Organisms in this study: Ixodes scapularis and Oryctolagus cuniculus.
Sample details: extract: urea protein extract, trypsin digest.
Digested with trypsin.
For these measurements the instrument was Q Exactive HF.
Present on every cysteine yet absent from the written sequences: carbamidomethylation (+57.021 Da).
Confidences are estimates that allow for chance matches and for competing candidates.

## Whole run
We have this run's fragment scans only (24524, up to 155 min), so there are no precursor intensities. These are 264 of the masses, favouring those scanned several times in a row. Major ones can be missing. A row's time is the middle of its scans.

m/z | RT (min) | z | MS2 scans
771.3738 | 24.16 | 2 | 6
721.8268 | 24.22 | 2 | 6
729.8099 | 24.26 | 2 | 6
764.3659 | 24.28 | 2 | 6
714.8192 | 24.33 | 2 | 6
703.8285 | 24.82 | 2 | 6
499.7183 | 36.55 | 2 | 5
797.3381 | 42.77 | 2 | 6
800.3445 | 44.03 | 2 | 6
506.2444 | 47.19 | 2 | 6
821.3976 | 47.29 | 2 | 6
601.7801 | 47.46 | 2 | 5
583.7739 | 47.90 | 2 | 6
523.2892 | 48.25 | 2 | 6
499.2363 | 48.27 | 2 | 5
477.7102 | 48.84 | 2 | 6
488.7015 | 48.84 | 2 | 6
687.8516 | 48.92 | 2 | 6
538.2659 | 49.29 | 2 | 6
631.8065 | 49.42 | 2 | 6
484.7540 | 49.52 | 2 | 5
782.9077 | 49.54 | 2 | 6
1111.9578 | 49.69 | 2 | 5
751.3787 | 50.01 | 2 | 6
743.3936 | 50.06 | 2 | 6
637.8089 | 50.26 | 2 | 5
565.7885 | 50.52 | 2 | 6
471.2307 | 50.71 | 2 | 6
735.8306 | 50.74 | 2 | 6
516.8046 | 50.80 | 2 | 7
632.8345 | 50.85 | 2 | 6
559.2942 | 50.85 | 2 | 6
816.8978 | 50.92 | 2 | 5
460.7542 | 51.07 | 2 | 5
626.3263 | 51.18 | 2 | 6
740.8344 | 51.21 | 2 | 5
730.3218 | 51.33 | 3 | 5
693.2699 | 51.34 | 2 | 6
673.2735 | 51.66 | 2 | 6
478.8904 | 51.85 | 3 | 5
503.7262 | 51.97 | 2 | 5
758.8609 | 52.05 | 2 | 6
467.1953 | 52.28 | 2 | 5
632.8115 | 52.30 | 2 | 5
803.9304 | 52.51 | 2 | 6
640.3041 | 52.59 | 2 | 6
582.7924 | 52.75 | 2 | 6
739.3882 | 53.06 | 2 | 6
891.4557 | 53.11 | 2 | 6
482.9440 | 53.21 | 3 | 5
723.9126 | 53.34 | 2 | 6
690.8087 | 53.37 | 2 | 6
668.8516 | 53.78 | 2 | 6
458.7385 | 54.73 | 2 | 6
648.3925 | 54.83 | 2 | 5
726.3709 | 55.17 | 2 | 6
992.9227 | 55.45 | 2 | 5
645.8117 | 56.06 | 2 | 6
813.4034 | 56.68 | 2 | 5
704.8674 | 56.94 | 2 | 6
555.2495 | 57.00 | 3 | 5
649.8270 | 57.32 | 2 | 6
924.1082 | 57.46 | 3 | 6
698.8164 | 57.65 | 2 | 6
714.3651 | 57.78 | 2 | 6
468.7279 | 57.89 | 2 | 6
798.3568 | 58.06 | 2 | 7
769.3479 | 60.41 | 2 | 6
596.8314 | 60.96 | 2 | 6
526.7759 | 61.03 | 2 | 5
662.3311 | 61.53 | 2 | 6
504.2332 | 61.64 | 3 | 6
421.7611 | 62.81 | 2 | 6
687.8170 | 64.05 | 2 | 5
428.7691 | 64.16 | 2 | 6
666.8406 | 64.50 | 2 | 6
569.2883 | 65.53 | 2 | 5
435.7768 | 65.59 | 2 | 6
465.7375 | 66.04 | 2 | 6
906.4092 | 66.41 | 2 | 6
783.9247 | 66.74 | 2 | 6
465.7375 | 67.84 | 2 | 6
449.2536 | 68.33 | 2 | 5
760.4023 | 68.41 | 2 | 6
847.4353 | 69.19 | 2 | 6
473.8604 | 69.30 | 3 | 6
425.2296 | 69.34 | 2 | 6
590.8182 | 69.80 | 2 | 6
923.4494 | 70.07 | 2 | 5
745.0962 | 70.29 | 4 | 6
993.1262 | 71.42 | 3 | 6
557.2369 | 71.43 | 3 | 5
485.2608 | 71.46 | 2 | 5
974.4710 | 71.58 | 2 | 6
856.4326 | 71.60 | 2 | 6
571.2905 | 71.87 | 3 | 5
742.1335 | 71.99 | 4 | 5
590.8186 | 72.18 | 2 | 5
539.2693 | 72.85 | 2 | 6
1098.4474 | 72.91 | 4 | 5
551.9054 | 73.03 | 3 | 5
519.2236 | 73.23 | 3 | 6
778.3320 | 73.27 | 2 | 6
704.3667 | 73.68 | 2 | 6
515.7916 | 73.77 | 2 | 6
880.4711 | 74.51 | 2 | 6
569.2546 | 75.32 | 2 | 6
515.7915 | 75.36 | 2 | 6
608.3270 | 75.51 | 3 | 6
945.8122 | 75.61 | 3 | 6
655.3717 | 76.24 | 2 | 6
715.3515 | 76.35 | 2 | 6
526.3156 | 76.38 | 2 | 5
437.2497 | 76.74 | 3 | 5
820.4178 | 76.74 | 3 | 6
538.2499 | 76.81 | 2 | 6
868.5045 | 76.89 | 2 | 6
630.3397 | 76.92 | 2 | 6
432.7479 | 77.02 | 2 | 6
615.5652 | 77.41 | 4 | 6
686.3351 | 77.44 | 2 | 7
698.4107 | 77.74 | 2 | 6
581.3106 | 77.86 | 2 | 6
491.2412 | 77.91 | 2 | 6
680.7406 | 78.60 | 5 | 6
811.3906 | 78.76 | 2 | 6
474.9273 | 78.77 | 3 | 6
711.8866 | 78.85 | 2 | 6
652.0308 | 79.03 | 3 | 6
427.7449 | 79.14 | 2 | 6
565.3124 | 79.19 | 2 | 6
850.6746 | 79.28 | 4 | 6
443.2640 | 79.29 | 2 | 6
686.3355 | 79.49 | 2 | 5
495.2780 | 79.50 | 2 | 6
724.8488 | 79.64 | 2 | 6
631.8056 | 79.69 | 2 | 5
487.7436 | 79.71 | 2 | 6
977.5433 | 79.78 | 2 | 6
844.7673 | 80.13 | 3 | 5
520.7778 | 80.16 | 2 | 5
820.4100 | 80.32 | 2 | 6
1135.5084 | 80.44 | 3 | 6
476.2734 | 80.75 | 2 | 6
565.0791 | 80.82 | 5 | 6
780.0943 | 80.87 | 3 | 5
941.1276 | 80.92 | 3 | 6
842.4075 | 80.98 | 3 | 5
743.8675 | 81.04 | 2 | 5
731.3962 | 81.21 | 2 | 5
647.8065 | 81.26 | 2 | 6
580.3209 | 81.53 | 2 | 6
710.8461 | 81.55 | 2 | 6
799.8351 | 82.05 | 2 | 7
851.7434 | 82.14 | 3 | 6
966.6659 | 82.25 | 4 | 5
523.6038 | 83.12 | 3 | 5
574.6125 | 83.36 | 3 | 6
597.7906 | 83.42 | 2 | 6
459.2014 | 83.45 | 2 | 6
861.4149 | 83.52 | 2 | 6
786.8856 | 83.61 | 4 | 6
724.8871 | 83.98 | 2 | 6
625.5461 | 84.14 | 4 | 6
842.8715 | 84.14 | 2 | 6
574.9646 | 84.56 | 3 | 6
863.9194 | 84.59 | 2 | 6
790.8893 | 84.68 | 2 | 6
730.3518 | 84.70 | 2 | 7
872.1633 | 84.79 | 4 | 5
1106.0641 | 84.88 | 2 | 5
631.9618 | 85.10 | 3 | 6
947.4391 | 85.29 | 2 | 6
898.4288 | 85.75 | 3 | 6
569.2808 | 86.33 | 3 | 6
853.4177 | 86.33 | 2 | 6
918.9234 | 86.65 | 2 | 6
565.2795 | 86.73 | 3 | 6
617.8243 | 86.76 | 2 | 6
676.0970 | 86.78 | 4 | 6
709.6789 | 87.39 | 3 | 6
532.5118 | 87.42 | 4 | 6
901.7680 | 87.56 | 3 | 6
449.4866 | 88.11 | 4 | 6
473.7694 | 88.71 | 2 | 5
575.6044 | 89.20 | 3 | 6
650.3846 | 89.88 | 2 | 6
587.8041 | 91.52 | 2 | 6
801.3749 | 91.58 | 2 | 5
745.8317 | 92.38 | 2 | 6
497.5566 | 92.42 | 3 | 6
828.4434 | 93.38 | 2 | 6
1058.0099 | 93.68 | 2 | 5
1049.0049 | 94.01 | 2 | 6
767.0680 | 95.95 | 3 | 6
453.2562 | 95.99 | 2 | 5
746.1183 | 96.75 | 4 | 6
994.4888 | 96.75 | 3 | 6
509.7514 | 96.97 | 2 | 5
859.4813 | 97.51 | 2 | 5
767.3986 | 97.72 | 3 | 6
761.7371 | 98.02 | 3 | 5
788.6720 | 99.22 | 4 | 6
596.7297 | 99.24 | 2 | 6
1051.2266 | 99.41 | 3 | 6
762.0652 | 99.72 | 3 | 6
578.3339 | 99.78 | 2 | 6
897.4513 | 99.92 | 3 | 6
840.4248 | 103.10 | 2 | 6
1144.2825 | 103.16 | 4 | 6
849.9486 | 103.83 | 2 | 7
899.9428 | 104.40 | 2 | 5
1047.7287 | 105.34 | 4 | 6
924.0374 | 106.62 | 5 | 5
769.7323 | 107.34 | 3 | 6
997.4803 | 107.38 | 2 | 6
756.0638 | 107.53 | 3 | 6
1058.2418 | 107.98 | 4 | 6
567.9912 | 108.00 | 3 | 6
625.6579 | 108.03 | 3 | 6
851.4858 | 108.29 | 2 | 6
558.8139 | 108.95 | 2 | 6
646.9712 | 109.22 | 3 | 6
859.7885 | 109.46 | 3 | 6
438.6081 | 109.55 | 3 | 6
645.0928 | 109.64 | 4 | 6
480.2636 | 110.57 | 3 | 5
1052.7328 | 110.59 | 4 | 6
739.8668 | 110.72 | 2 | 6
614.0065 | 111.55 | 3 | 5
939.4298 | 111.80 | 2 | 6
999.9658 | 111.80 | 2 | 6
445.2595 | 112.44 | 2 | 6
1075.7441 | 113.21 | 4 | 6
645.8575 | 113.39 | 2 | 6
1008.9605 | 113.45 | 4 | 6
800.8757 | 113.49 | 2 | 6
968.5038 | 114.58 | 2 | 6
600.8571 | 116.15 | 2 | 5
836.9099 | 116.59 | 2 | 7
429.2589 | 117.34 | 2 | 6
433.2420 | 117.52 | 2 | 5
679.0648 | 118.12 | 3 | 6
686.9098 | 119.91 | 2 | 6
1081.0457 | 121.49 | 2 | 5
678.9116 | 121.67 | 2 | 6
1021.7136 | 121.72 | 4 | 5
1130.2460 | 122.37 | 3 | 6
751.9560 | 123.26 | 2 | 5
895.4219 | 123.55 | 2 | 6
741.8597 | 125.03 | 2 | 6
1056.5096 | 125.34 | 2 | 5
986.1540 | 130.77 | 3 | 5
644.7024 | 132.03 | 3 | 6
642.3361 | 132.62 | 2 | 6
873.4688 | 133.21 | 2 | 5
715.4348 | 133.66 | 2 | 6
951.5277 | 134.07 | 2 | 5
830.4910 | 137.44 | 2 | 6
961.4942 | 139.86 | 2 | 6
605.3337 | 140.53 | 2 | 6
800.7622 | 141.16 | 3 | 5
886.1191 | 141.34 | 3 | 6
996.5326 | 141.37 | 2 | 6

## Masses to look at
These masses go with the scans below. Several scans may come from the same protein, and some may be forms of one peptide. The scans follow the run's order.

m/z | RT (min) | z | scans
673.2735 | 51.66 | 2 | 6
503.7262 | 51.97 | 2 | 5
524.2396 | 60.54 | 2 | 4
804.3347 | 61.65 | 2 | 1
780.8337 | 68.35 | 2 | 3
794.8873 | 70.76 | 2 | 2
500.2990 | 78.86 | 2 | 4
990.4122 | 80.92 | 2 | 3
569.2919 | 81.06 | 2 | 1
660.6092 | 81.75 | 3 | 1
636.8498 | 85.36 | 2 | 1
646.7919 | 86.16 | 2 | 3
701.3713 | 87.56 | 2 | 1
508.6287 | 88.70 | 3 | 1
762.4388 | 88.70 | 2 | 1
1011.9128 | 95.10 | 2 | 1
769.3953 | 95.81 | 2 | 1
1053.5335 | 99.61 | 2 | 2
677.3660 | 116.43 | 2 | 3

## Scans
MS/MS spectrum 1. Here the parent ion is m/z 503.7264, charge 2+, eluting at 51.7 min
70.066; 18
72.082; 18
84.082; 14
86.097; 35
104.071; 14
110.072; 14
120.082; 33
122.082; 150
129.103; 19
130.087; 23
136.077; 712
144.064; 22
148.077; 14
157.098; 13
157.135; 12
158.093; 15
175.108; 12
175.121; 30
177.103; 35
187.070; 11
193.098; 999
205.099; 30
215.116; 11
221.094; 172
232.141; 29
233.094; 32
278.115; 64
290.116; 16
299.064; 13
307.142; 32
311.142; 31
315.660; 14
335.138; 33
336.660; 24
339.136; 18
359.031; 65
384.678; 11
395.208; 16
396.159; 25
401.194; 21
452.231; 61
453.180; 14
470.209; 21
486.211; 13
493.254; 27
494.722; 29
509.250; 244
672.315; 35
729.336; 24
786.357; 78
Explained peaks: 175.121 -> y1 +R, 232.141 -> y2 +G, 395.208 -> y3 +Y, 452.231 -> y4 +G, 509.250 -> y5 +G, 672.315 -> y6 +Y, 336.660 -> y6++, 729.336 -> y7 +G, 786.357 -> y8 +G, 221.094 -> b2 +GY, 278.115 -> b3 +G, 335.138 -> b4 +G, 158.093 -> y1-NH3, 215.116 -> y2-NH3, 193.098 -> a2, 307.142 -> a4, 494.722 -> precursor-H2O++, 136.077 -> immonium Y
Interpretation: GYGGYGGYGR
Reliability: 0.99
From: Putative secreted salivary gland peptide (8038180, Q5Q982)

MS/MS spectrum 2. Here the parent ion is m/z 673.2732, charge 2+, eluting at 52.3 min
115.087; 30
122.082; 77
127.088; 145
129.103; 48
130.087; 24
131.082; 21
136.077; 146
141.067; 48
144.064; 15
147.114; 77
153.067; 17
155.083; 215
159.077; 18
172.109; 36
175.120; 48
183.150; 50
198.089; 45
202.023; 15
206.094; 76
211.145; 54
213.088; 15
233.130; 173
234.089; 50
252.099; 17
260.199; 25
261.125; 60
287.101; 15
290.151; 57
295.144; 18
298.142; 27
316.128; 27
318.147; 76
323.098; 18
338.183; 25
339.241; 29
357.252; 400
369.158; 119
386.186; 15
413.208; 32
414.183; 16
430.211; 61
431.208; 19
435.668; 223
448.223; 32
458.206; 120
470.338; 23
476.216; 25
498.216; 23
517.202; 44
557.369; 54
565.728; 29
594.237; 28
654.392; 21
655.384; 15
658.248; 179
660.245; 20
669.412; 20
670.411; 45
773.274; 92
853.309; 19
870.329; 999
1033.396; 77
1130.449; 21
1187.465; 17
Explained peaks: 175.120 -> y1 +R, 338.183 -> y2 +Y, 498.216 -> y3 +C, 658.248 -> y4 +C, 773.274 -> y5 +D, 870.329 -> y6 +P, 435.668 -> y6++, 1033.396 -> y7 +Y, 517.202 -> y7++, 1130.449 -> y8 +P, 565.728 -> y8++, 1187.465 -> y9 +G, 594.237 -> y9++, 159.077 -> b2 +GT, 476.216 -> b5 +GPY, 853.309 -> y6-NH3, 141.067 -> b2-H2O, 198.089 -> b3-H2O, 295.144 -> b4-H2O, 458.206 -> b5-H2O, 131.082 -> a2, 448.223 -> a5, 127.088 -> int(GP-CO), 155.083 -> int(GP), 213.088 -> int(PD), 233.130 -> int(PY-CO), 261.125 -> int(PY), 318.147 -> int(GPY), 136.077 -> immonium Y
Interpretation: GTGPYPDCCYR
Reliability: 0.99
From: Secreted salivary gland peptide, putative (8030572, B7PS56)

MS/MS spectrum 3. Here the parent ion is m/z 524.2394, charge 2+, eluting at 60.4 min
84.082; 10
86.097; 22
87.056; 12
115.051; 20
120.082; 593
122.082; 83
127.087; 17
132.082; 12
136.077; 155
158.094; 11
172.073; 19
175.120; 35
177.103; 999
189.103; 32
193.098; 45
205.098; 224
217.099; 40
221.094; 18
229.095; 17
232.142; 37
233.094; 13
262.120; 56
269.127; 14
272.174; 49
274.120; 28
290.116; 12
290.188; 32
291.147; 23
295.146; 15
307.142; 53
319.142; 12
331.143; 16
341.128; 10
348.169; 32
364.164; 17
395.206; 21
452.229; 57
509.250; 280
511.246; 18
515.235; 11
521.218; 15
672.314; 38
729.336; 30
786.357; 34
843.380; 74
Explained peaks: 175.120 -> y1 +R, 232.142 -> y2 +G, 395.206 -> y3 +Y, 452.229 -> y4 +G, 509.250 -> y5 +G, 672.314 -> y6 +Y, 729.336 -> y7 +G, 786.357 -> y8 +G, 843.380 -> y9 +G, 205.098 -> b2 +GF, 262.120 -> b3 +G, 319.142 -> b4 +G, 158.094 -> y1-NH3, 521.218 -> b6-H2O, 177.103 -> a2, 291.147 -> a4, 515.235 -> precursor-H2O++, 87.056 -> int(GG-CO), 115.051 -> int(GG), 172.073 -> int(GGG), 193.098 -> int(GY-CO), 221.094 -> int(GY), 120.082 -> immonium F, 136.077 -> immonium Y
Interpretation: GFGGGYGGYGR
Reliability: 0.99
From: a variant or close relative of Putative secreted salivary gland peptide (8038180, Q5Q982)

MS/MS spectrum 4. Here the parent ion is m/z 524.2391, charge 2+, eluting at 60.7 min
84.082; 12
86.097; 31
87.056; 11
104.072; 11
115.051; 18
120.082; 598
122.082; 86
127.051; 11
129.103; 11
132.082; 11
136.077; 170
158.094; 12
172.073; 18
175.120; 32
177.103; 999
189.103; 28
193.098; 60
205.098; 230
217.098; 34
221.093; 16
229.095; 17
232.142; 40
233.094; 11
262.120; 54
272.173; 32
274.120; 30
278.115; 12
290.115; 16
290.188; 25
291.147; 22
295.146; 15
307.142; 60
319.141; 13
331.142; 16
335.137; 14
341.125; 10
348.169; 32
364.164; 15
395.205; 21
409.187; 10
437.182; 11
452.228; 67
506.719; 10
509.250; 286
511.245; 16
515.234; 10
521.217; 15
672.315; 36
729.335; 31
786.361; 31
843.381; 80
Same precursor as scan 3 and at about the same time. Shared peaks include that scan's y2, y3, y4, y5, y6, y7, y8 and y9.
Explained peaks: 175.120 -> y1 +R, 232.142 -> y2 +G, 395.205 -> y3 +Y, 452.228 -> y4 +G, 509.250 -> y5 +G, 672.315 -> y6 +Y, 729.335 -> y7 +G, 786.361 -> y8 +G, 843.381 -> y9 +G, 205.098 -> b2 +GF, 262.120 -> b3 +G, 319.141 -> b4 +G, 158.094 -> y1-NH3, 521.217 -> b6-H2O, 177.103 -> a2, 291.147 -> a4, 515.234 -> precursor-H2O++, 87.056 -> int(GG-CO), 115.051 -> int(GG), 172.073 -> int(GGG), 193.098 -> int(GY-CO), 221.093 -> int(GY), 278.115 -> int(GGY), 335.137 -> int(GGGY), 120.082 -> immonium F, 136.077 -> immonium Y
Interpretation: GFGGGYGGYGR
Reliability: 0.99
From: a variant or close relative of Putative secreted salivary gland peptide (8038180, Q5Q982)

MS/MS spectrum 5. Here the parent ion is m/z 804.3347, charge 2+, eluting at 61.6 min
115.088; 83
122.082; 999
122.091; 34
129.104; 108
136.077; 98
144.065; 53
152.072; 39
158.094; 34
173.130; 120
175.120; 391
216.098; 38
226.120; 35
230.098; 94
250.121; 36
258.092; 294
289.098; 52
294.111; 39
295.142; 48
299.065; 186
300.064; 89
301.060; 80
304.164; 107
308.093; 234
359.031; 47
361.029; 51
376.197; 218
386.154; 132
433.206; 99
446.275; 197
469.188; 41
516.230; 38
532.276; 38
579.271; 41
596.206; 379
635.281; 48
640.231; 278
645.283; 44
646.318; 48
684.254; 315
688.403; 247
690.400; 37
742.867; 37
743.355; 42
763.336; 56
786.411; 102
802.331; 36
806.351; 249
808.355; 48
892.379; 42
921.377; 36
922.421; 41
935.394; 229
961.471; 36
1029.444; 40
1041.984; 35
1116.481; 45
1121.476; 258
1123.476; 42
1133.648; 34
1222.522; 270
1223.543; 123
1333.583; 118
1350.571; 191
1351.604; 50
Explained peaks: 175.120 -> y1 +R, 304.164 -> y2 +E, 433.206 -> y3 +E, 532.276 -> y4 +V, 646.318 -> y5 +N, 806.351 -> y6 +C, 935.394 -> y7 +E, 1121.476 -> y8 +W, 1222.522 -> y9 +T, 1350.571 -> y10 +Q, 258.092 -> b2 +PC, 386.154 -> b3 +Q, 802.331 -> b6 +TWE, 158.094 -> y1-NH3, 469.188 -> b4-H2O, 230.098 -> a2
Interpretation: PCQTWECNVEER
Reliability: 0.99
From: Secreted salivary gland peptide, putative (8030572, B7PS56)

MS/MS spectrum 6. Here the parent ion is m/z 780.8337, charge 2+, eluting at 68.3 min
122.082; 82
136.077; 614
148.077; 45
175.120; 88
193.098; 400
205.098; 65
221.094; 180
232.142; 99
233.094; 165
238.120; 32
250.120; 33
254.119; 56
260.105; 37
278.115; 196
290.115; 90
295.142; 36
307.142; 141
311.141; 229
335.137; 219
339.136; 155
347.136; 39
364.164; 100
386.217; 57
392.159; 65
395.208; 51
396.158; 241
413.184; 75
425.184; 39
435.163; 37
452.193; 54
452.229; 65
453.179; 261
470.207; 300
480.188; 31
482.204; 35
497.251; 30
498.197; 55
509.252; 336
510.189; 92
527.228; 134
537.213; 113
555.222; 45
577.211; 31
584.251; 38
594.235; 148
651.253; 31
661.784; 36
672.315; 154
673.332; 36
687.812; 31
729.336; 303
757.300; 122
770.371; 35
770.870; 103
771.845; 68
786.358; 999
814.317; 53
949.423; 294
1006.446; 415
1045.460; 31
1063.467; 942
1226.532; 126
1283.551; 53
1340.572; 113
Relative to scan 1, the neutral mass is about 554.21 Da heavier. Recurring here: scan 1's y1, y2, y3, y4, y5, y6, y7 and y8.
Explained peaks: 175.120 -> y1 +R, 232.142 -> y2 +G, 395.208 -> y3 +Y, 452.229 -> y4 +G, 509.252 -> y5 +G, 672.315 -> y6 +Y, 729.336 -> y7 +G, 786.358 -> y8 +G, 949.423 -> y9 +Y, 1006.446 -> y10 +G, 1063.467 -> y11 +G, 1226.532 -> y12 +Y, 1283.551 -> y13 +G, 1340.572 -> y14 +G, 221.094 -> b2 +GY, 278.115 -> b3 +G, 335.137 -> b4 +G, 498.197 -> b5 +Y, 555.222 -> b6 +G, 260.105 -> b3-H2O, 480.188 -> b5-H2O, 537.213 -> b6-H2O, 594.235 -> b7-H2O, 757.300 -> b8-H2O, 814.317 -> b9-H2O, 193.098 -> a2, 250.120 -> a3, 307.142 -> a4, 470.207 -> a5, 527.228 -> a6, 136.077 -> immonium Y
Interpretation: GYGGYGGYGGYGGYGR
Reliability: 0.99
From: Putative secreted salivary gland peptide (8038180, Q5Q982)

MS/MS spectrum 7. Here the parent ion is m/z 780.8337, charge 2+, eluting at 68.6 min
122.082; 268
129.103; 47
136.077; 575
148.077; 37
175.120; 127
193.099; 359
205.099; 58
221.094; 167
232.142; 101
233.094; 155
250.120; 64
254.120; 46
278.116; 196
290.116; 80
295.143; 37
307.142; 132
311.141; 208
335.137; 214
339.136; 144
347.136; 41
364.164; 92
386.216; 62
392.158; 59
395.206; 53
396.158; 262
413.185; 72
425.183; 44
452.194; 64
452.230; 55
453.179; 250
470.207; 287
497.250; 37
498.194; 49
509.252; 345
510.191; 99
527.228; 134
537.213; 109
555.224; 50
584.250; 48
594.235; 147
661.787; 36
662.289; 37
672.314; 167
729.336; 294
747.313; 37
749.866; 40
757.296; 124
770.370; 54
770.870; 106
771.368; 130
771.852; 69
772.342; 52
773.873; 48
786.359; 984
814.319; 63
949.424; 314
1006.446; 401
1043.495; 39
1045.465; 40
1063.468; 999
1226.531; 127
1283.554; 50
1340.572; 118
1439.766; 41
The same precursor as scan 6 and at about the same time. Recurring here: scan 6's y7, y8, y9, y10, y11, y12, y13 and y14.
Explained peaks: 175.120 -> y1 +R, 232.142 -> y2 +G, 395.206 -> y3 +Y, 452.230 -> y4 +G, 509.252 -> y5 +G, 672.314 -> y6 +Y, 729.336 -> y7 +G, 786.359 -> y8 +G, 949.424 -> y9 +Y, 1006.446 -> y10 +G, 1063.468 -> y11 +G, 1226.531 -> y12 +Y, 1283.554 -> y13 +G, 1340.572 -> y14 +G, 221.094 -> b2 +GY, 278.116 -> b3 +G, 335.137 -> b4 +G, 555.224 -> b6 +YG, 537.213 -> b6-H2O, 594.235 -> b7-H2O, 757.296 -> b8-H2O, 814.319 -> b9-H2O, 193.099 -> a2, 250.120 -> a3, 307.142 -> a4, 527.228 -> a6, 136.077 -> immonium Y
Interpretation: GYGGYGGYGGYGGYGR
Reliability: 0.99
From: Putative secreted salivary gland peptide (8038180, Q5Q982)

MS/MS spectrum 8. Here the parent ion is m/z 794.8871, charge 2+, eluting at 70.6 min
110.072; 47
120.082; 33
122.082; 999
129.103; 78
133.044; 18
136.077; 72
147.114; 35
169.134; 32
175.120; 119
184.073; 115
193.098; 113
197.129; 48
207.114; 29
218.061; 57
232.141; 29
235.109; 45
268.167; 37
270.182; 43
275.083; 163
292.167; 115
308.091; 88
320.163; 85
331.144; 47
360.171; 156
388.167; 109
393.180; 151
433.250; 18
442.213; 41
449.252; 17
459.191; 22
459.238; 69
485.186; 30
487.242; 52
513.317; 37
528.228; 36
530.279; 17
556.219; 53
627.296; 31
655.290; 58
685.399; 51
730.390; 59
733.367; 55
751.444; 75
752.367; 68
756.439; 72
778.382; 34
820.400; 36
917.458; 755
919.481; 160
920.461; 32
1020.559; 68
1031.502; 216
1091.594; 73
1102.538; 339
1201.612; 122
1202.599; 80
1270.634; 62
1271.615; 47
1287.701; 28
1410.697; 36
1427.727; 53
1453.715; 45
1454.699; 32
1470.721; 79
Explained peaks: 175.120 -> y1 +R, 733.367 -> y6, 820.400 -> y7 +S, 917.458 -> y8 +P, 459.238 -> y8++, 1031.502 -> y9 +N, 1102.538 -> y10 +A, 1201.612 -> y11 +V, 218.061 -> b2 +GC, 275.083 -> b3 +G, 388.167 -> b4 +L, 487.242 -> b5 +V, 655.290 -> b7-NH3, 360.171 -> a4, 270.182 -> int(GLV), 331.144 -> int(CGL), 133.044 -> immonium C(cam)
Interpretation: GCGLVANPSGCELVR
Reliability: 0.99
From: Secreted salivary gland peptide, putative (8030572, B7PS56)

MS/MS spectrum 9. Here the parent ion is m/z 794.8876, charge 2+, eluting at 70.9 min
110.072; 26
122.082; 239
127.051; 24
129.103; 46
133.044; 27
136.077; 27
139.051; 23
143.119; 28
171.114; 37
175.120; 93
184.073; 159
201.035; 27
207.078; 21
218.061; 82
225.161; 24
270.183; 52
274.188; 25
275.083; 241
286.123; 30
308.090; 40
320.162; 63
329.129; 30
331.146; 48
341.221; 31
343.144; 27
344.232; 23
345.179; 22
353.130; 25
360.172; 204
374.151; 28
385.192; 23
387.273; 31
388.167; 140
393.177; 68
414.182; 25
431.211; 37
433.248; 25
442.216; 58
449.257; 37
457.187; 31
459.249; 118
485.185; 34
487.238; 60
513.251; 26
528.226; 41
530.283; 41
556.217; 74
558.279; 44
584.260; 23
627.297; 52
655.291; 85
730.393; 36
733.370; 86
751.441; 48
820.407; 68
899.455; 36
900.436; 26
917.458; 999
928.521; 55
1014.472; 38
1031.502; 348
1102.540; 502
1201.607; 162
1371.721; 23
Same precursor as scan 8 and at about the same time. Recurring here: that scan's b5, y1, y6, y7, y8, y9, y10 and y11.
Explained peaks: 175.120 -> y1 +R, 274.188 -> y2 +V, 387.273 -> y3 +L, 733.370 -> y6 +GCE, 820.407 -> y7 +S, 917.458 -> y8 +P, 1031.502 -> y9 +N, 1102.540 -> y10 +A, 1201.607 -> y11 +V, 1371.721 -> y13 +GL, 218.061 -> b2 +GC, 275.083 -> b3 +G, 388.167 -> b4 +L, 487.238 -> b5 +V, 558.279 -> b6 +A, 899.455 -> y8-H2O, 900.436 -> y8-NH3, 1014.472 -> y9-NH3, 655.291 -> b7-NH3, 360.172 -> a4, 530.283 -> a6, 143.119 -> int(GL-CO), 171.114 -> int(GL), 270.183 -> int(GLV), 331.146 -> int(CGL), 341.221 -> int(GLVA), 133.044 -> immonium C(cam)
Interpretation: GCGLVANPSGCELVR
Reliability: 0.99
From: Secreted salivary gland peptide, putative (8030572, B7PS56)

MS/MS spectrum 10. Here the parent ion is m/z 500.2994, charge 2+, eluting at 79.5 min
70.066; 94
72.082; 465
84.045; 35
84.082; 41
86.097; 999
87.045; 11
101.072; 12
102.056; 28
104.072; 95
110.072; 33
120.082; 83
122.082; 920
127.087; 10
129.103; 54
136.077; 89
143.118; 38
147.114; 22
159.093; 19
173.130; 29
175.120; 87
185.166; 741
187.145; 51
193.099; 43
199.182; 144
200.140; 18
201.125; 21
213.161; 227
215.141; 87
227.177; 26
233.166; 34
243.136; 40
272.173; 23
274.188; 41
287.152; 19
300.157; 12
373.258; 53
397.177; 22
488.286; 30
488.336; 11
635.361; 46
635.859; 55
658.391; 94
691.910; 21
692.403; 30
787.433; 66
Explained peaks: 175.120 -> y1 +R, 274.188 -> y2 +V, 373.258 -> y3 +V, 488.286 -> y4 +D, 658.391 -> y6 +GL, 787.433 -> y7 +E, 213.161 -> b2 +VL, 185.166 -> a2, 215.141 -> int(LE-CO), 243.136 -> int(LE), 300.157 -> int(LEG), 72.082 -> immonium V, 84.045 -> immonium E-H2O, 86.097 -> immonium L/I, 102.056 -> immonium E
Interpretation: VLEGLDVVR
Reliability: 0.99
From: Peptidyl-prolyl cis-trans isomerase (8028154, B7PD56)

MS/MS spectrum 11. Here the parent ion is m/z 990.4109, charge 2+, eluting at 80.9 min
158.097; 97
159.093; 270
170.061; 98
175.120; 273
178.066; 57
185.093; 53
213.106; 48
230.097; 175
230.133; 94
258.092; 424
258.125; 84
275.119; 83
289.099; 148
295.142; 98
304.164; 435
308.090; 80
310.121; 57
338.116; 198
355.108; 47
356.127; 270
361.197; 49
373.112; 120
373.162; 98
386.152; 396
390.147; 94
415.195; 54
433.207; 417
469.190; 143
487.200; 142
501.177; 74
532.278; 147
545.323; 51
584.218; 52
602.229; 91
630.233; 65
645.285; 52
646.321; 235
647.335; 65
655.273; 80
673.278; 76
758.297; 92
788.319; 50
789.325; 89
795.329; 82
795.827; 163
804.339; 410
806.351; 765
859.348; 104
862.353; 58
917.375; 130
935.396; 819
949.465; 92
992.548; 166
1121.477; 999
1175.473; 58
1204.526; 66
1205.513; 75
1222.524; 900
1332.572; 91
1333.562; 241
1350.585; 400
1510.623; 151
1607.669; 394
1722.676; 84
Relative to scan 5, this peptide measures about 372.15 Da heavier. The peaks in common include scan 5's y3, y4, y5, y6, y7, y8, y9 and y10. Moved by the same mass: scan 5's b2 to 630.233 (b5 here), b3 to 758.297 (b6 here).
Explained peaks: 175.120 -> y1 +R, 304.164 -> y2 +E, 433.207 -> y3 +E, 532.278 -> y4 +V, 646.321 -> y5 +N, 806.351 -> y6 +C, 935.396 -> y7 +E, 1121.477 -> y8 +W, 1222.524 -> y9 +T, 1350.585 -> y10 +Q, 1510.623 -> y11 +C, 1607.669 -> y12 +P, 804.339 -> y12++, 258.125 -> b2 +WA, 630.233 -> b5 +DPC, 758.297 -> b6 +Q, 859.348 -> b7 +T, 415.195 -> y3-H2O, 789.325 -> y6-NH3, 1332.572 -> y10-H2O, 1333.562 -> y10-NH3, 795.329 -> y12-H2O++, 795.827 -> y12-NH3++, 230.133 -> a2, 230.097 -> int(PC-CO), 258.092 -> int(PC), 289.099 -> int(CQ), 386.152 -> int(PCQ), 390.147 -> int(CQT), 487.200 -> int(PCQT), 501.177 -> int(DPCQ), 673.278 -> int(PCQTW), 159.093 -> immonium W
Interpretation: WADPCQTWECNVEER
Reliability: 0.99
From: Secreted salivary gland peptide, putative (8030572, B7PS56)

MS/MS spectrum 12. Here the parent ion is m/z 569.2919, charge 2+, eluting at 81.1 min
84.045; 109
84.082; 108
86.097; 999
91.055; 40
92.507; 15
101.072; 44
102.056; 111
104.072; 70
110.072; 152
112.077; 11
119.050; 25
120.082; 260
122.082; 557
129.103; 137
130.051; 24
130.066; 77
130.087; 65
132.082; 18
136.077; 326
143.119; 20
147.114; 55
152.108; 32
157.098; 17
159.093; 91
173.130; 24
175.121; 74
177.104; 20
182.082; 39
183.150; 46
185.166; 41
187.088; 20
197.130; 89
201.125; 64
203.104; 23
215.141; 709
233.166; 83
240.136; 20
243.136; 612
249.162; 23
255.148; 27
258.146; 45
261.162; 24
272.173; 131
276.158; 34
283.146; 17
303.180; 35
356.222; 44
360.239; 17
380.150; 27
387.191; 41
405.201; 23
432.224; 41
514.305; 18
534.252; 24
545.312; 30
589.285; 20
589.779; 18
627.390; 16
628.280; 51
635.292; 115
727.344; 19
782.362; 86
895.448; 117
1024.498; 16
Explained peaks: 147.114 -> y1 +K, 276.158 -> y2 +E, 405.201 -> y3 +E, 635.292 -> y5 +TE, 782.362 -> y6 +F, 895.448 -> y7 +L, 1024.498 -> y8 +E, 243.136 -> b2 +LE, 356.222 -> b3 +L, 129.103 -> y1-H2O, 130.087 -> y1-NH3, 258.146 -> y2-H2O, 387.191 -> y3-H2O, 215.141 -> a2, 233.166 -> int(LF-CO), 261.162 -> int(LF), 84.045 -> immonium E-H2O, 84.082 -> immonium K-NH3, 86.097 -> immonium L/I, 102.056 -> immonium E, 120.082 -> immonium F
Interpretation: LELFTEEEK
Reliability: 0.99
From: Uncharacterized protein (8030949, B7PT30)

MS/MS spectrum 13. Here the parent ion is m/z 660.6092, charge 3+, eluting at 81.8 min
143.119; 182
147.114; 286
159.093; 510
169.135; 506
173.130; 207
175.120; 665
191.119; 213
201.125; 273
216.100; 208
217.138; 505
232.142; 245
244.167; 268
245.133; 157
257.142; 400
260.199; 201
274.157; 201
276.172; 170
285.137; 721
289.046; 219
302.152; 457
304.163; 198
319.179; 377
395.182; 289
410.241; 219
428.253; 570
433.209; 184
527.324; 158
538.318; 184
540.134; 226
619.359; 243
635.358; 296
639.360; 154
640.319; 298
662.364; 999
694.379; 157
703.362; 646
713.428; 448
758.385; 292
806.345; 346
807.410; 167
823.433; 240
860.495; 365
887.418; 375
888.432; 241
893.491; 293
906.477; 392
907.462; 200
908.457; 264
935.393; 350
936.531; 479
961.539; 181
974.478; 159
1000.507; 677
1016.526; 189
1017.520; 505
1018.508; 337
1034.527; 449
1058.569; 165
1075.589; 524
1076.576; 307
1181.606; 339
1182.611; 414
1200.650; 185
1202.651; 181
The same neutral mass as scan 11, in a different charge state. Recurring here: that scan's y1, y2, y3, y6 and y7.
Explained peaks: 175.120 -> y1 +R, 304.163 -> y2 +E, 433.209 -> y3 +E, 806.345 -> y6 +CNV, 935.393 -> y7 +E, 159.093 -> immonium W
Interpretation: WADPCQTWECNVEER
Reliability: 0.90
From: Secreted salivary gland peptide, putative (8030572, B7PS56)

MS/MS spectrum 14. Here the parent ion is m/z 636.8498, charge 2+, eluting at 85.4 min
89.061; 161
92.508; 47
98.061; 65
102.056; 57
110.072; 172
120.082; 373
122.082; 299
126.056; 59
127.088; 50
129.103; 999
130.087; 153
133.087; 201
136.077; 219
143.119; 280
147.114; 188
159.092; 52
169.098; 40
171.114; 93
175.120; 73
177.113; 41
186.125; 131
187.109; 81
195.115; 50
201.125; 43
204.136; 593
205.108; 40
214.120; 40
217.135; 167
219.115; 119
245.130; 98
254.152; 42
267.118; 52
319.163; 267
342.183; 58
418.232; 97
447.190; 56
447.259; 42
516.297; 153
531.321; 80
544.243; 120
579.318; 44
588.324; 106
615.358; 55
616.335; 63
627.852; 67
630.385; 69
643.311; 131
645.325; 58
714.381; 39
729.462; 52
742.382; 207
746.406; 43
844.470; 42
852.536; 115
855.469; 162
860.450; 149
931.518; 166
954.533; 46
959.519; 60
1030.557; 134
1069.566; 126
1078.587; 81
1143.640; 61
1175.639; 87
Explained peaks: 147.114 -> y1 +K, 204.136 -> y2 +G, 319.163 -> y3 +D, 418.232 -> y4 +V, 531.321 -> y5 +I, 630.385 -> y6 +V, 729.462 -> y7 +V, 931.518 -> y9 +SD, 1078.587 -> y10 +F, 1175.639 -> y11 +P, 588.324 -> y11++, 195.115 -> b2 +PP, 342.183 -> b3 +F, 544.243 -> b5 +SD, 643.311 -> b6 +V, 742.382 -> b7 +V, 855.469 -> b8 +I, 954.533 -> b9 +V, 1069.566 -> b10 +D, 129.103 -> y1-H2O, 130.087 -> y1-NH3, 186.125 -> y2-H2O, 187.109 -> y2-NH3, 579.318 -> y11-H2O++, 627.852 -> precursor-H2O++, 217.135 -> int(PF-CO), 245.130 -> int(PF), 447.190 -> int(PFSD), 645.325 -> int(PFSDVV), 120.082 -> immonium F
Interpretation: PPFSDVVIVDGK
Reliability: 0.99
From: Secreted salivary gland peptide, putative (8030572, B7PS56)

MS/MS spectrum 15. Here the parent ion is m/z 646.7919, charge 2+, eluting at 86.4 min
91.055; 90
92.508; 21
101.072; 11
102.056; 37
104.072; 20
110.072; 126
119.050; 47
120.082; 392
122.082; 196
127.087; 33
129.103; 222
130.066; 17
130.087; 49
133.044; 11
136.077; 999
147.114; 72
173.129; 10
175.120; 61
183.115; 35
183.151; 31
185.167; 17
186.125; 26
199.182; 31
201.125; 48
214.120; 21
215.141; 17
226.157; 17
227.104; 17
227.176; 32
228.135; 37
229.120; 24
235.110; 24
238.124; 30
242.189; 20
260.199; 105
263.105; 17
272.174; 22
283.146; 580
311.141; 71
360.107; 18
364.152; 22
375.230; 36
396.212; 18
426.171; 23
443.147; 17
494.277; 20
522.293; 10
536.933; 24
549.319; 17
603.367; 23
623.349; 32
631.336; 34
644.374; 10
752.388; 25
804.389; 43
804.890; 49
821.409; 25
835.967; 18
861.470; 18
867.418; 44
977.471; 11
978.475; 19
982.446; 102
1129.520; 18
Explained peaks: 147.114 -> y1 +K, 260.199 -> y2 +L, 375.230 -> y3 +D, 522.293 -> y4 +F, 623.349 -> y5 +T, 752.388 -> y6 +E, 867.418 -> y7 +D, 982.446 -> y8 +D, 1129.520 -> y9 +F, 311.141 -> b2 +YF, 426.171 -> b3 +D, 129.103 -> y1-H2O, 130.087 -> y1-NH3, 242.189 -> y2-H2O, 283.146 -> a2, 201.125 -> int(DL-CO), 229.120 -> int(DL), 235.110 -> int(FD-CO), 263.105 -> int(FD), 360.107 -> int(DDE), 364.152 -> int(TFD), 102.056 -> immonium E, 120.082 -> immonium F, 136.077 -> immonium Y
Interpretation: YFDDETFDLK
Reliability: 0.99
From: Peptidyl-prolyl cis-trans isomerase (8028154, B7PD56)

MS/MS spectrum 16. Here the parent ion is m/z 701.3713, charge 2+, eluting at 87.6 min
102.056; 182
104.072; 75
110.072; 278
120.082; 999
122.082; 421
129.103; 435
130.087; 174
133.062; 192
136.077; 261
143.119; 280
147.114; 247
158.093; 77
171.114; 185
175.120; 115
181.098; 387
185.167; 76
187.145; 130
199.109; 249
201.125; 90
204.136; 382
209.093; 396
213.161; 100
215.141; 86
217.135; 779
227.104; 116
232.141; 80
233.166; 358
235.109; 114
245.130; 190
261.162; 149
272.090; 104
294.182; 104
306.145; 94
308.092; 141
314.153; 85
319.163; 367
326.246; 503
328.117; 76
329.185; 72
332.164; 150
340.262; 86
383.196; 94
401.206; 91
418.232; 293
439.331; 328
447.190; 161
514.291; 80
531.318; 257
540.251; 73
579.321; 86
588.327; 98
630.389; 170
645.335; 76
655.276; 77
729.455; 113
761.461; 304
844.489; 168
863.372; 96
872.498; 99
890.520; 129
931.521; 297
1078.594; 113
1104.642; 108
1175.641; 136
Compared with scan 14, the neutral mass is about 129.04 Da heavier. The peaks in common include that scan's y4, y5, y6, y7, y9, y10, y11 and y11++.
Explained peaks: 147.114 -> y1 +K, 204.136 -> y2 +G, 319.163 -> y3 +D, 418.232 -> y4 +V, 531.318 -> y5 +I, 630.389 -> y6 +V, 729.455 -> y7 +V, 844.489 -> y8 +D, 931.521 -> y9 +S, 1078.594 -> y10 +F, 1175.641 -> y11 +P, 588.327 -> y11++, 227.104 -> b2 +EP, 129.103 -> y1-H2O, 130.087 -> y1-NH3, 401.206 -> y4-NH3, 514.291 -> y5-NH3, 579.321 -> y11-H2O++, 209.093 -> b2-H2O, 306.145 -> b3-H2O, 540.251 -> b5-H2O, 655.276 -> b6-H2O, 102.056 -> a1, 199.109 -> a2, 185.167 -> int(VI-CO), 213.161 -> int(VI), 217.135 -> int(PF-CO), 235.109 -> int(FS), 245.130 -> int(PF), 314.153 -> int(PFS-H2O), 332.164 -> int(PFS), 447.190 -> int(PFSD), 120.082 -> immonium F
Interpretation: EPPFSDVVIVDGK
Reliability: 0.99
From: Secreted salivary gland peptide, putative (8030572, B7PS56)

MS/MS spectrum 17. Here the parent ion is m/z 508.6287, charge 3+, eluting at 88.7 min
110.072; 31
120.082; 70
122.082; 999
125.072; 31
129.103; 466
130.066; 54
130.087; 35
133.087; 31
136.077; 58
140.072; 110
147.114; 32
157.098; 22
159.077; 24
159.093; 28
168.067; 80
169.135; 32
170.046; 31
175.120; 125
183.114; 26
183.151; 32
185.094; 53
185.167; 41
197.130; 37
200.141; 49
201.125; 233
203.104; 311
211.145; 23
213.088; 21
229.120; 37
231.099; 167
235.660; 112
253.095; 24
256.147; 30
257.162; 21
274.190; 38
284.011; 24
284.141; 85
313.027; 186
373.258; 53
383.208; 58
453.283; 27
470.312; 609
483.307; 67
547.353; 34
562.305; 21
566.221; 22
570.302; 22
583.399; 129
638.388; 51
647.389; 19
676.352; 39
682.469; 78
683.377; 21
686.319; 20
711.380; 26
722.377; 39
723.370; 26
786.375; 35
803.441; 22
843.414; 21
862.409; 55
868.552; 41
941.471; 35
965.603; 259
Explained peaks: 175.120 -> y1 +R, 274.190 -> y2 +V, 373.258 -> y3 +V, 470.312 -> y4 +P, 235.660 -> y4++, 583.399 -> y5 +L, 682.469 -> y6 +V, 868.552 -> y7 +W, 965.603 -> y8 +P, 483.307 -> y8++, 547.353 -> y9++ +K, 647.389 -> y11++ +EA, 231.099 -> b2 +TE, 941.471 -> b8, 257.162 -> y2-NH3, 453.283 -> y4-NH3, 638.388 -> y11-H2O++, 213.088 -> b2-H2O, 203.104 -> a2, 383.208 -> int(PWV), 159.093 -> immonium W
Interpretation: TEEAKPWVLPVVR
Reliability: 0.99
From: Aspartate aminotransferase (A0A4D5RJ07)

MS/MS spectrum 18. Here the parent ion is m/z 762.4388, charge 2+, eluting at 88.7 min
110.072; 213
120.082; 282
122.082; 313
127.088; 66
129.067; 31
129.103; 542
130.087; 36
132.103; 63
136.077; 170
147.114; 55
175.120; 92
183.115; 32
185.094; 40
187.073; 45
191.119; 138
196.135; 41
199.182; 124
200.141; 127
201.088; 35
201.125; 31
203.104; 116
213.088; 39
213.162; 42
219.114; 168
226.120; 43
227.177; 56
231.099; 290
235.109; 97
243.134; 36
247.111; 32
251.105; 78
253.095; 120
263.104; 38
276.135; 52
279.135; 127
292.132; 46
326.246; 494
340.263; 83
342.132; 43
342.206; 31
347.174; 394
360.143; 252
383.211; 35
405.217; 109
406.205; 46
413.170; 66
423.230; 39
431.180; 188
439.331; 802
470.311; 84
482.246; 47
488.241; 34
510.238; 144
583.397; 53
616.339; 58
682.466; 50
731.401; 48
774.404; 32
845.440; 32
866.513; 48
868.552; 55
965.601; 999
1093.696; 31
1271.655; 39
The same neutral mass as scan 17, in a different charge state and at about the same time. The peaks in common include scan 17's b2, y1, y4, y5, y6, y7 and y8.
Explained peaks: 175.120 -> y1 +R, 470.311 -> y4 +PVV, 583.397 -> y5 +L, 682.466 -> y6 +V, 868.552 -> y7 +W, 965.601 -> y8 +P, 1093.696 -> y9 +K, 231.099 -> b2 +TE, 360.143 -> b3 +E, 431.180 -> b4 +A, 213.088 -> b2-H2O, 342.132 -> b3-H2O, 413.170 -> b4-H2O, 203.104 -> a2, 383.211 -> int(PWV)
Interpretation: TEEAKPWVLPVVR
Reliability: 0.99
From: Aspartate aminotransferase (A0A4D5RJ07)

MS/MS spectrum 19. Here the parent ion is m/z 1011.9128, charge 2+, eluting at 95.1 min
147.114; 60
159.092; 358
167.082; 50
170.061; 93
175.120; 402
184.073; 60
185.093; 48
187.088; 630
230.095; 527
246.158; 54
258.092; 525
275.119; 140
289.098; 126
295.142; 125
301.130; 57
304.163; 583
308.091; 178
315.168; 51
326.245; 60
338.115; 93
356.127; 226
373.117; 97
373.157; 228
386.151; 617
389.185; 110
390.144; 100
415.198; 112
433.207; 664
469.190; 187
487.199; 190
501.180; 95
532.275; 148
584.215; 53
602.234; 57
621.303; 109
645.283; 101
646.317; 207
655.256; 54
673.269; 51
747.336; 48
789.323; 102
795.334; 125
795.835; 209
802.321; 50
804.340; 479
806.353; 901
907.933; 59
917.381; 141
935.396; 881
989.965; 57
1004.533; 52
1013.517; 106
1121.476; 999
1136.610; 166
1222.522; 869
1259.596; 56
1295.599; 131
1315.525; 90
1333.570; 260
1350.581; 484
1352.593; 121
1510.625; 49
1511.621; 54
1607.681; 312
Relative to scan 11, the neutral mass is about 43.00 Da heavier. Shared peaks include that scan's y6, y7, y8, y9, y10, y11, y12 and y12++. Shifted by that mass: that scan's b2 to 301.130.
Explained peaks: 175.120 -> y1 +R, 304.163 -> y2 +E, 433.207 -> y3 +E, 532.275 -> y4 +V, 646.317 -> y5 +N, 806.353 -> y6 +C, 935.396 -> y7 +E, 1121.476 -> y8 +W, 1222.522 -> y9 +T, 1350.581 -> y10 +Q, 1510.625 -> y11 +C, 1607.681 -> y12 +P, 804.340 -> y12++, 230.095 -> b1 +(carb)-W, 301.130 -> b2 +A, 415.198 -> y3-H2O, 789.323 -> y6-NH3, 917.381 -> y7-H2O, 1333.570 -> y10-NH3, 795.334 -> y12-H2O++, 795.835 -> y12-NH3++, 258.092 -> int(PC), 289.098 -> int(CQ), 386.151 -> int(PCQ), 390.144 -> int(CQT), 487.199 -> int(PCQT), 501.180 -> int(DPCQ), 802.321 -> int(PCQTWE), 159.092 -> immonium W, 1511.621 -> y11 M+1
Interpretation: (carb)-WADPCQTWECNVEER
Reliability: 0.80
From: Secreted salivary gland peptide, putative (8030572, B7PS56), if the peptide is right

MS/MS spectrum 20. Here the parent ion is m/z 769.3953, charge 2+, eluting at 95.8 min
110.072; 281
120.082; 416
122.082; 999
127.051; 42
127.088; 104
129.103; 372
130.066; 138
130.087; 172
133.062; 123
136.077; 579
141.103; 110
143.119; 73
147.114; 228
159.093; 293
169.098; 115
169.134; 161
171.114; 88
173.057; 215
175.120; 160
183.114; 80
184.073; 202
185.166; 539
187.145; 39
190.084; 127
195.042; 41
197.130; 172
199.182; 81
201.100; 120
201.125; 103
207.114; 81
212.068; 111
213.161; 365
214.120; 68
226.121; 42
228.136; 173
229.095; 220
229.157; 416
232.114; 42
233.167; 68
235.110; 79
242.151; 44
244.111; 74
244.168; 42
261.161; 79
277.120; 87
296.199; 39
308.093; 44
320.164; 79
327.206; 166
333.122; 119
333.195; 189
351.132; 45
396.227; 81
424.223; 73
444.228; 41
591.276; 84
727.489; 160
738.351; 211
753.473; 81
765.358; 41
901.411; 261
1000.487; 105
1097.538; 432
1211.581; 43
Explained peaks: 147.114 -> y1 +K, 333.195 -> y2 +W, 591.276 -> y4 +EE, 738.351 -> y5 +F, 901.411 -> y6 +Y, 1000.487 -> y7 +V, 1097.538 -> y8 +P, 1211.581 -> y9 +N, 213.161 -> b2 +VL, 327.206 -> b3 +N, 129.103 -> y1-H2O, 130.087 -> y1-NH3, 444.228 -> y3-H2O, 424.223 -> b4-NH3, 185.166 -> a2, 169.134 -> int(PV-CO), 197.130 -> int(PV), 201.100 -> int(NN-CO), 228.136 -> int(LN), 229.095 -> int(NN), 277.120 -> int(FE), 120.082 -> immonium F, 136.077 -> immonium Y, 159.093 -> immonium W
Interpretation: VLNNPVYFEEWK
Reliability: 0.99
From: Aspartate aminotransferase (A0A4D5RJ07)

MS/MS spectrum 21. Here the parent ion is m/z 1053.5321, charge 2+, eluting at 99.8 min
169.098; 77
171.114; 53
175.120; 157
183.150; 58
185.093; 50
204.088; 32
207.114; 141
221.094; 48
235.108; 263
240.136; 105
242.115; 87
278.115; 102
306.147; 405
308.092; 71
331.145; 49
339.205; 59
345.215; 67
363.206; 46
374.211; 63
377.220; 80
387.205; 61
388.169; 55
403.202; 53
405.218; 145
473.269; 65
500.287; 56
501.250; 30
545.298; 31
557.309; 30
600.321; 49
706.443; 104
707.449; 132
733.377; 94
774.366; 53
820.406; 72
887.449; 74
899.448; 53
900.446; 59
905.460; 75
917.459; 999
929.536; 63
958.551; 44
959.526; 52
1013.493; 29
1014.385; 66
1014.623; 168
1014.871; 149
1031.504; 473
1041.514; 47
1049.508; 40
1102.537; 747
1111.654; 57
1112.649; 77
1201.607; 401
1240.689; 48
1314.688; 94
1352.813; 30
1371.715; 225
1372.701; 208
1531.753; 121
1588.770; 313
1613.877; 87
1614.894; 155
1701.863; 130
Relative to scan 9, this peptide measures about 517.29 Da heavier. The peaks in common include scan 9's y1, y6, y7, y8, y9, y10, y11 and y13. Moved by the same mass: scan 9's b4 to 905.460 (b9 here).
Explained peaks: 175.120 -> y1 +R, 733.377 -> y6, 820.406 -> y7 +S, 917.459 -> y8 +P, 1031.504 -> y9 +N, 1102.537 -> y10 +A, 1201.607 -> y11 +V, 1314.688 -> y12 +L, 1371.715 -> y13 +G, 1531.753 -> y14 +C, 1588.770 -> y15 +G, 1701.863 -> y16 +L, 235.108 -> b2 +SF, 306.147 -> b3 +A, 405.218 -> b4 +V, 905.460 -> b9, 899.448 -> y8-H2O, 1013.493 -> y9-H2O, 387.205 -> b4-H2O, 500.287 -> b5-H2O, 557.309 -> b6-H2O, 774.366 -> b8-H2O, 887.449 -> b9-H2O, 207.114 -> a2, 377.220 -> a4, 171.114 -> int(AV), 185.093 -> int(PS), 242.115 -> int(PSG), 331.145 -> int(LGC), 388.169 -> int(LGCG), 900.446 -> y8-H2O M+1
Interpretation: SFAVLGCGLVANPSGCELVR
Reliability: 0.99
From: Secreted salivary gland peptide, putative (8030572, B7PS56)

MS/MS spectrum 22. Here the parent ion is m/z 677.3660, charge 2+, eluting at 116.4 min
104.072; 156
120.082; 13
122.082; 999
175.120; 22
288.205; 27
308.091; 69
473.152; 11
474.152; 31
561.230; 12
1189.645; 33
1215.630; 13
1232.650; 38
Explained peaks: no ion series assigned
Interpretation: not identified

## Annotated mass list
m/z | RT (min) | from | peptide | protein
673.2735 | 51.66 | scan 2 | GTGPYPDCCYR | Secreted salivary gland peptide, putative (B7PS56)
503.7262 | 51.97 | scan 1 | GYGGYGGYGR | Putative secreted salivary gland peptide (Q5Q982)
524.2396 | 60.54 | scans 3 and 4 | GFGGGYGGYGR | a variant or close relative of Putative secreted salivary gland peptide (Q5Q982)
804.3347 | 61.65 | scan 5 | PCQTWECNVEER | Secreted salivary gland peptide, putative (B7PS56)
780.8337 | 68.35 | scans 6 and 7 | GYGGYGGYGGYGGYGR | Putative secreted salivary gland peptide (Q5Q982)
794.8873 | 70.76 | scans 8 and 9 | GCGLVANPSGCELVR | Secreted salivary gland peptide, putative (B7PS56)
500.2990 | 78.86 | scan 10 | VLEGLDVVR | Peptidyl-prolyl cis-trans isomerase (B7PD56)
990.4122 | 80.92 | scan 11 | WADPCQTWECNVEER | Secreted salivary gland peptide, putative (B7PS56)
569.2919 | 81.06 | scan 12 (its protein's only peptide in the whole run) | LELFTEEEK | Uncharacterized protein (B7PT30) (rests on one peptide)
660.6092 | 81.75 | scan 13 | WADPCQTWECNVEER | Secreted salivary gland peptide, putative (B7PS56)
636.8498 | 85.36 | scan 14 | PPFSDVVIVDGK | Secreted salivary gland peptide, putative (B7PS56)
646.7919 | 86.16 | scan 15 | YFDDETFDLK | Peptidyl-prolyl cis-trans isomerase (B7PD56)
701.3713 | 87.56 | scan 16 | EPPFSDVVIVDGK | Secreted salivary gland peptide, putative (B7PS56)
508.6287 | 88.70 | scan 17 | TEEAKPWVLPVVR | Aspartate aminotransferase (A0A4D5RJ07)
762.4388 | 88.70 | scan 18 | TEEAKPWVLPVVR | Aspartate aminotransferase (A0A4D5RJ07)
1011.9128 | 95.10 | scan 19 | (carb)-WADPCQTWECNVEER (uncertain) | Secreted salivary gland peptide, putative (B7PS56), if the peptide is right
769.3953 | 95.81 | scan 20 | VLNNPVYFEEWK | Aspartate aminotransferase (A0A4D5RJ07)
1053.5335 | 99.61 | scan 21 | SFAVLGCGLVANPSGCELVR | Secreted salivary gland peptide, putative (B7PS56)
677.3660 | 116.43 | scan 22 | unlabelled | -

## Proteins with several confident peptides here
- Scans 1, 3, 4, 6 and 7: 3 peptides of Putative secreted salivary gland peptide (8038180, Q5Q982) or of its close relatives.
- Scans 2, 5, 8, 9, 11, 13, 14, 16 and 21: 7 peptides of Secreted salivary gland peptide, putative (8030572, B7PS56). These scans cover residues 24-36 and 52-97 of its 101 residues. Scan 19 may belong here too.
- Scans 10 and 15: 2 peptides of Peptidyl-prolyl cis-trans isomerase (8028154, B7PD56). These scans cover residues 110-119 and 160-168 of its 198 residues.
- Scans 17, 18 and 20: 2 peptides of Aspartate aminotransferase (A0A4D5RJ07). These scans cover residues 19-31 and 281-292 of its 386 residues.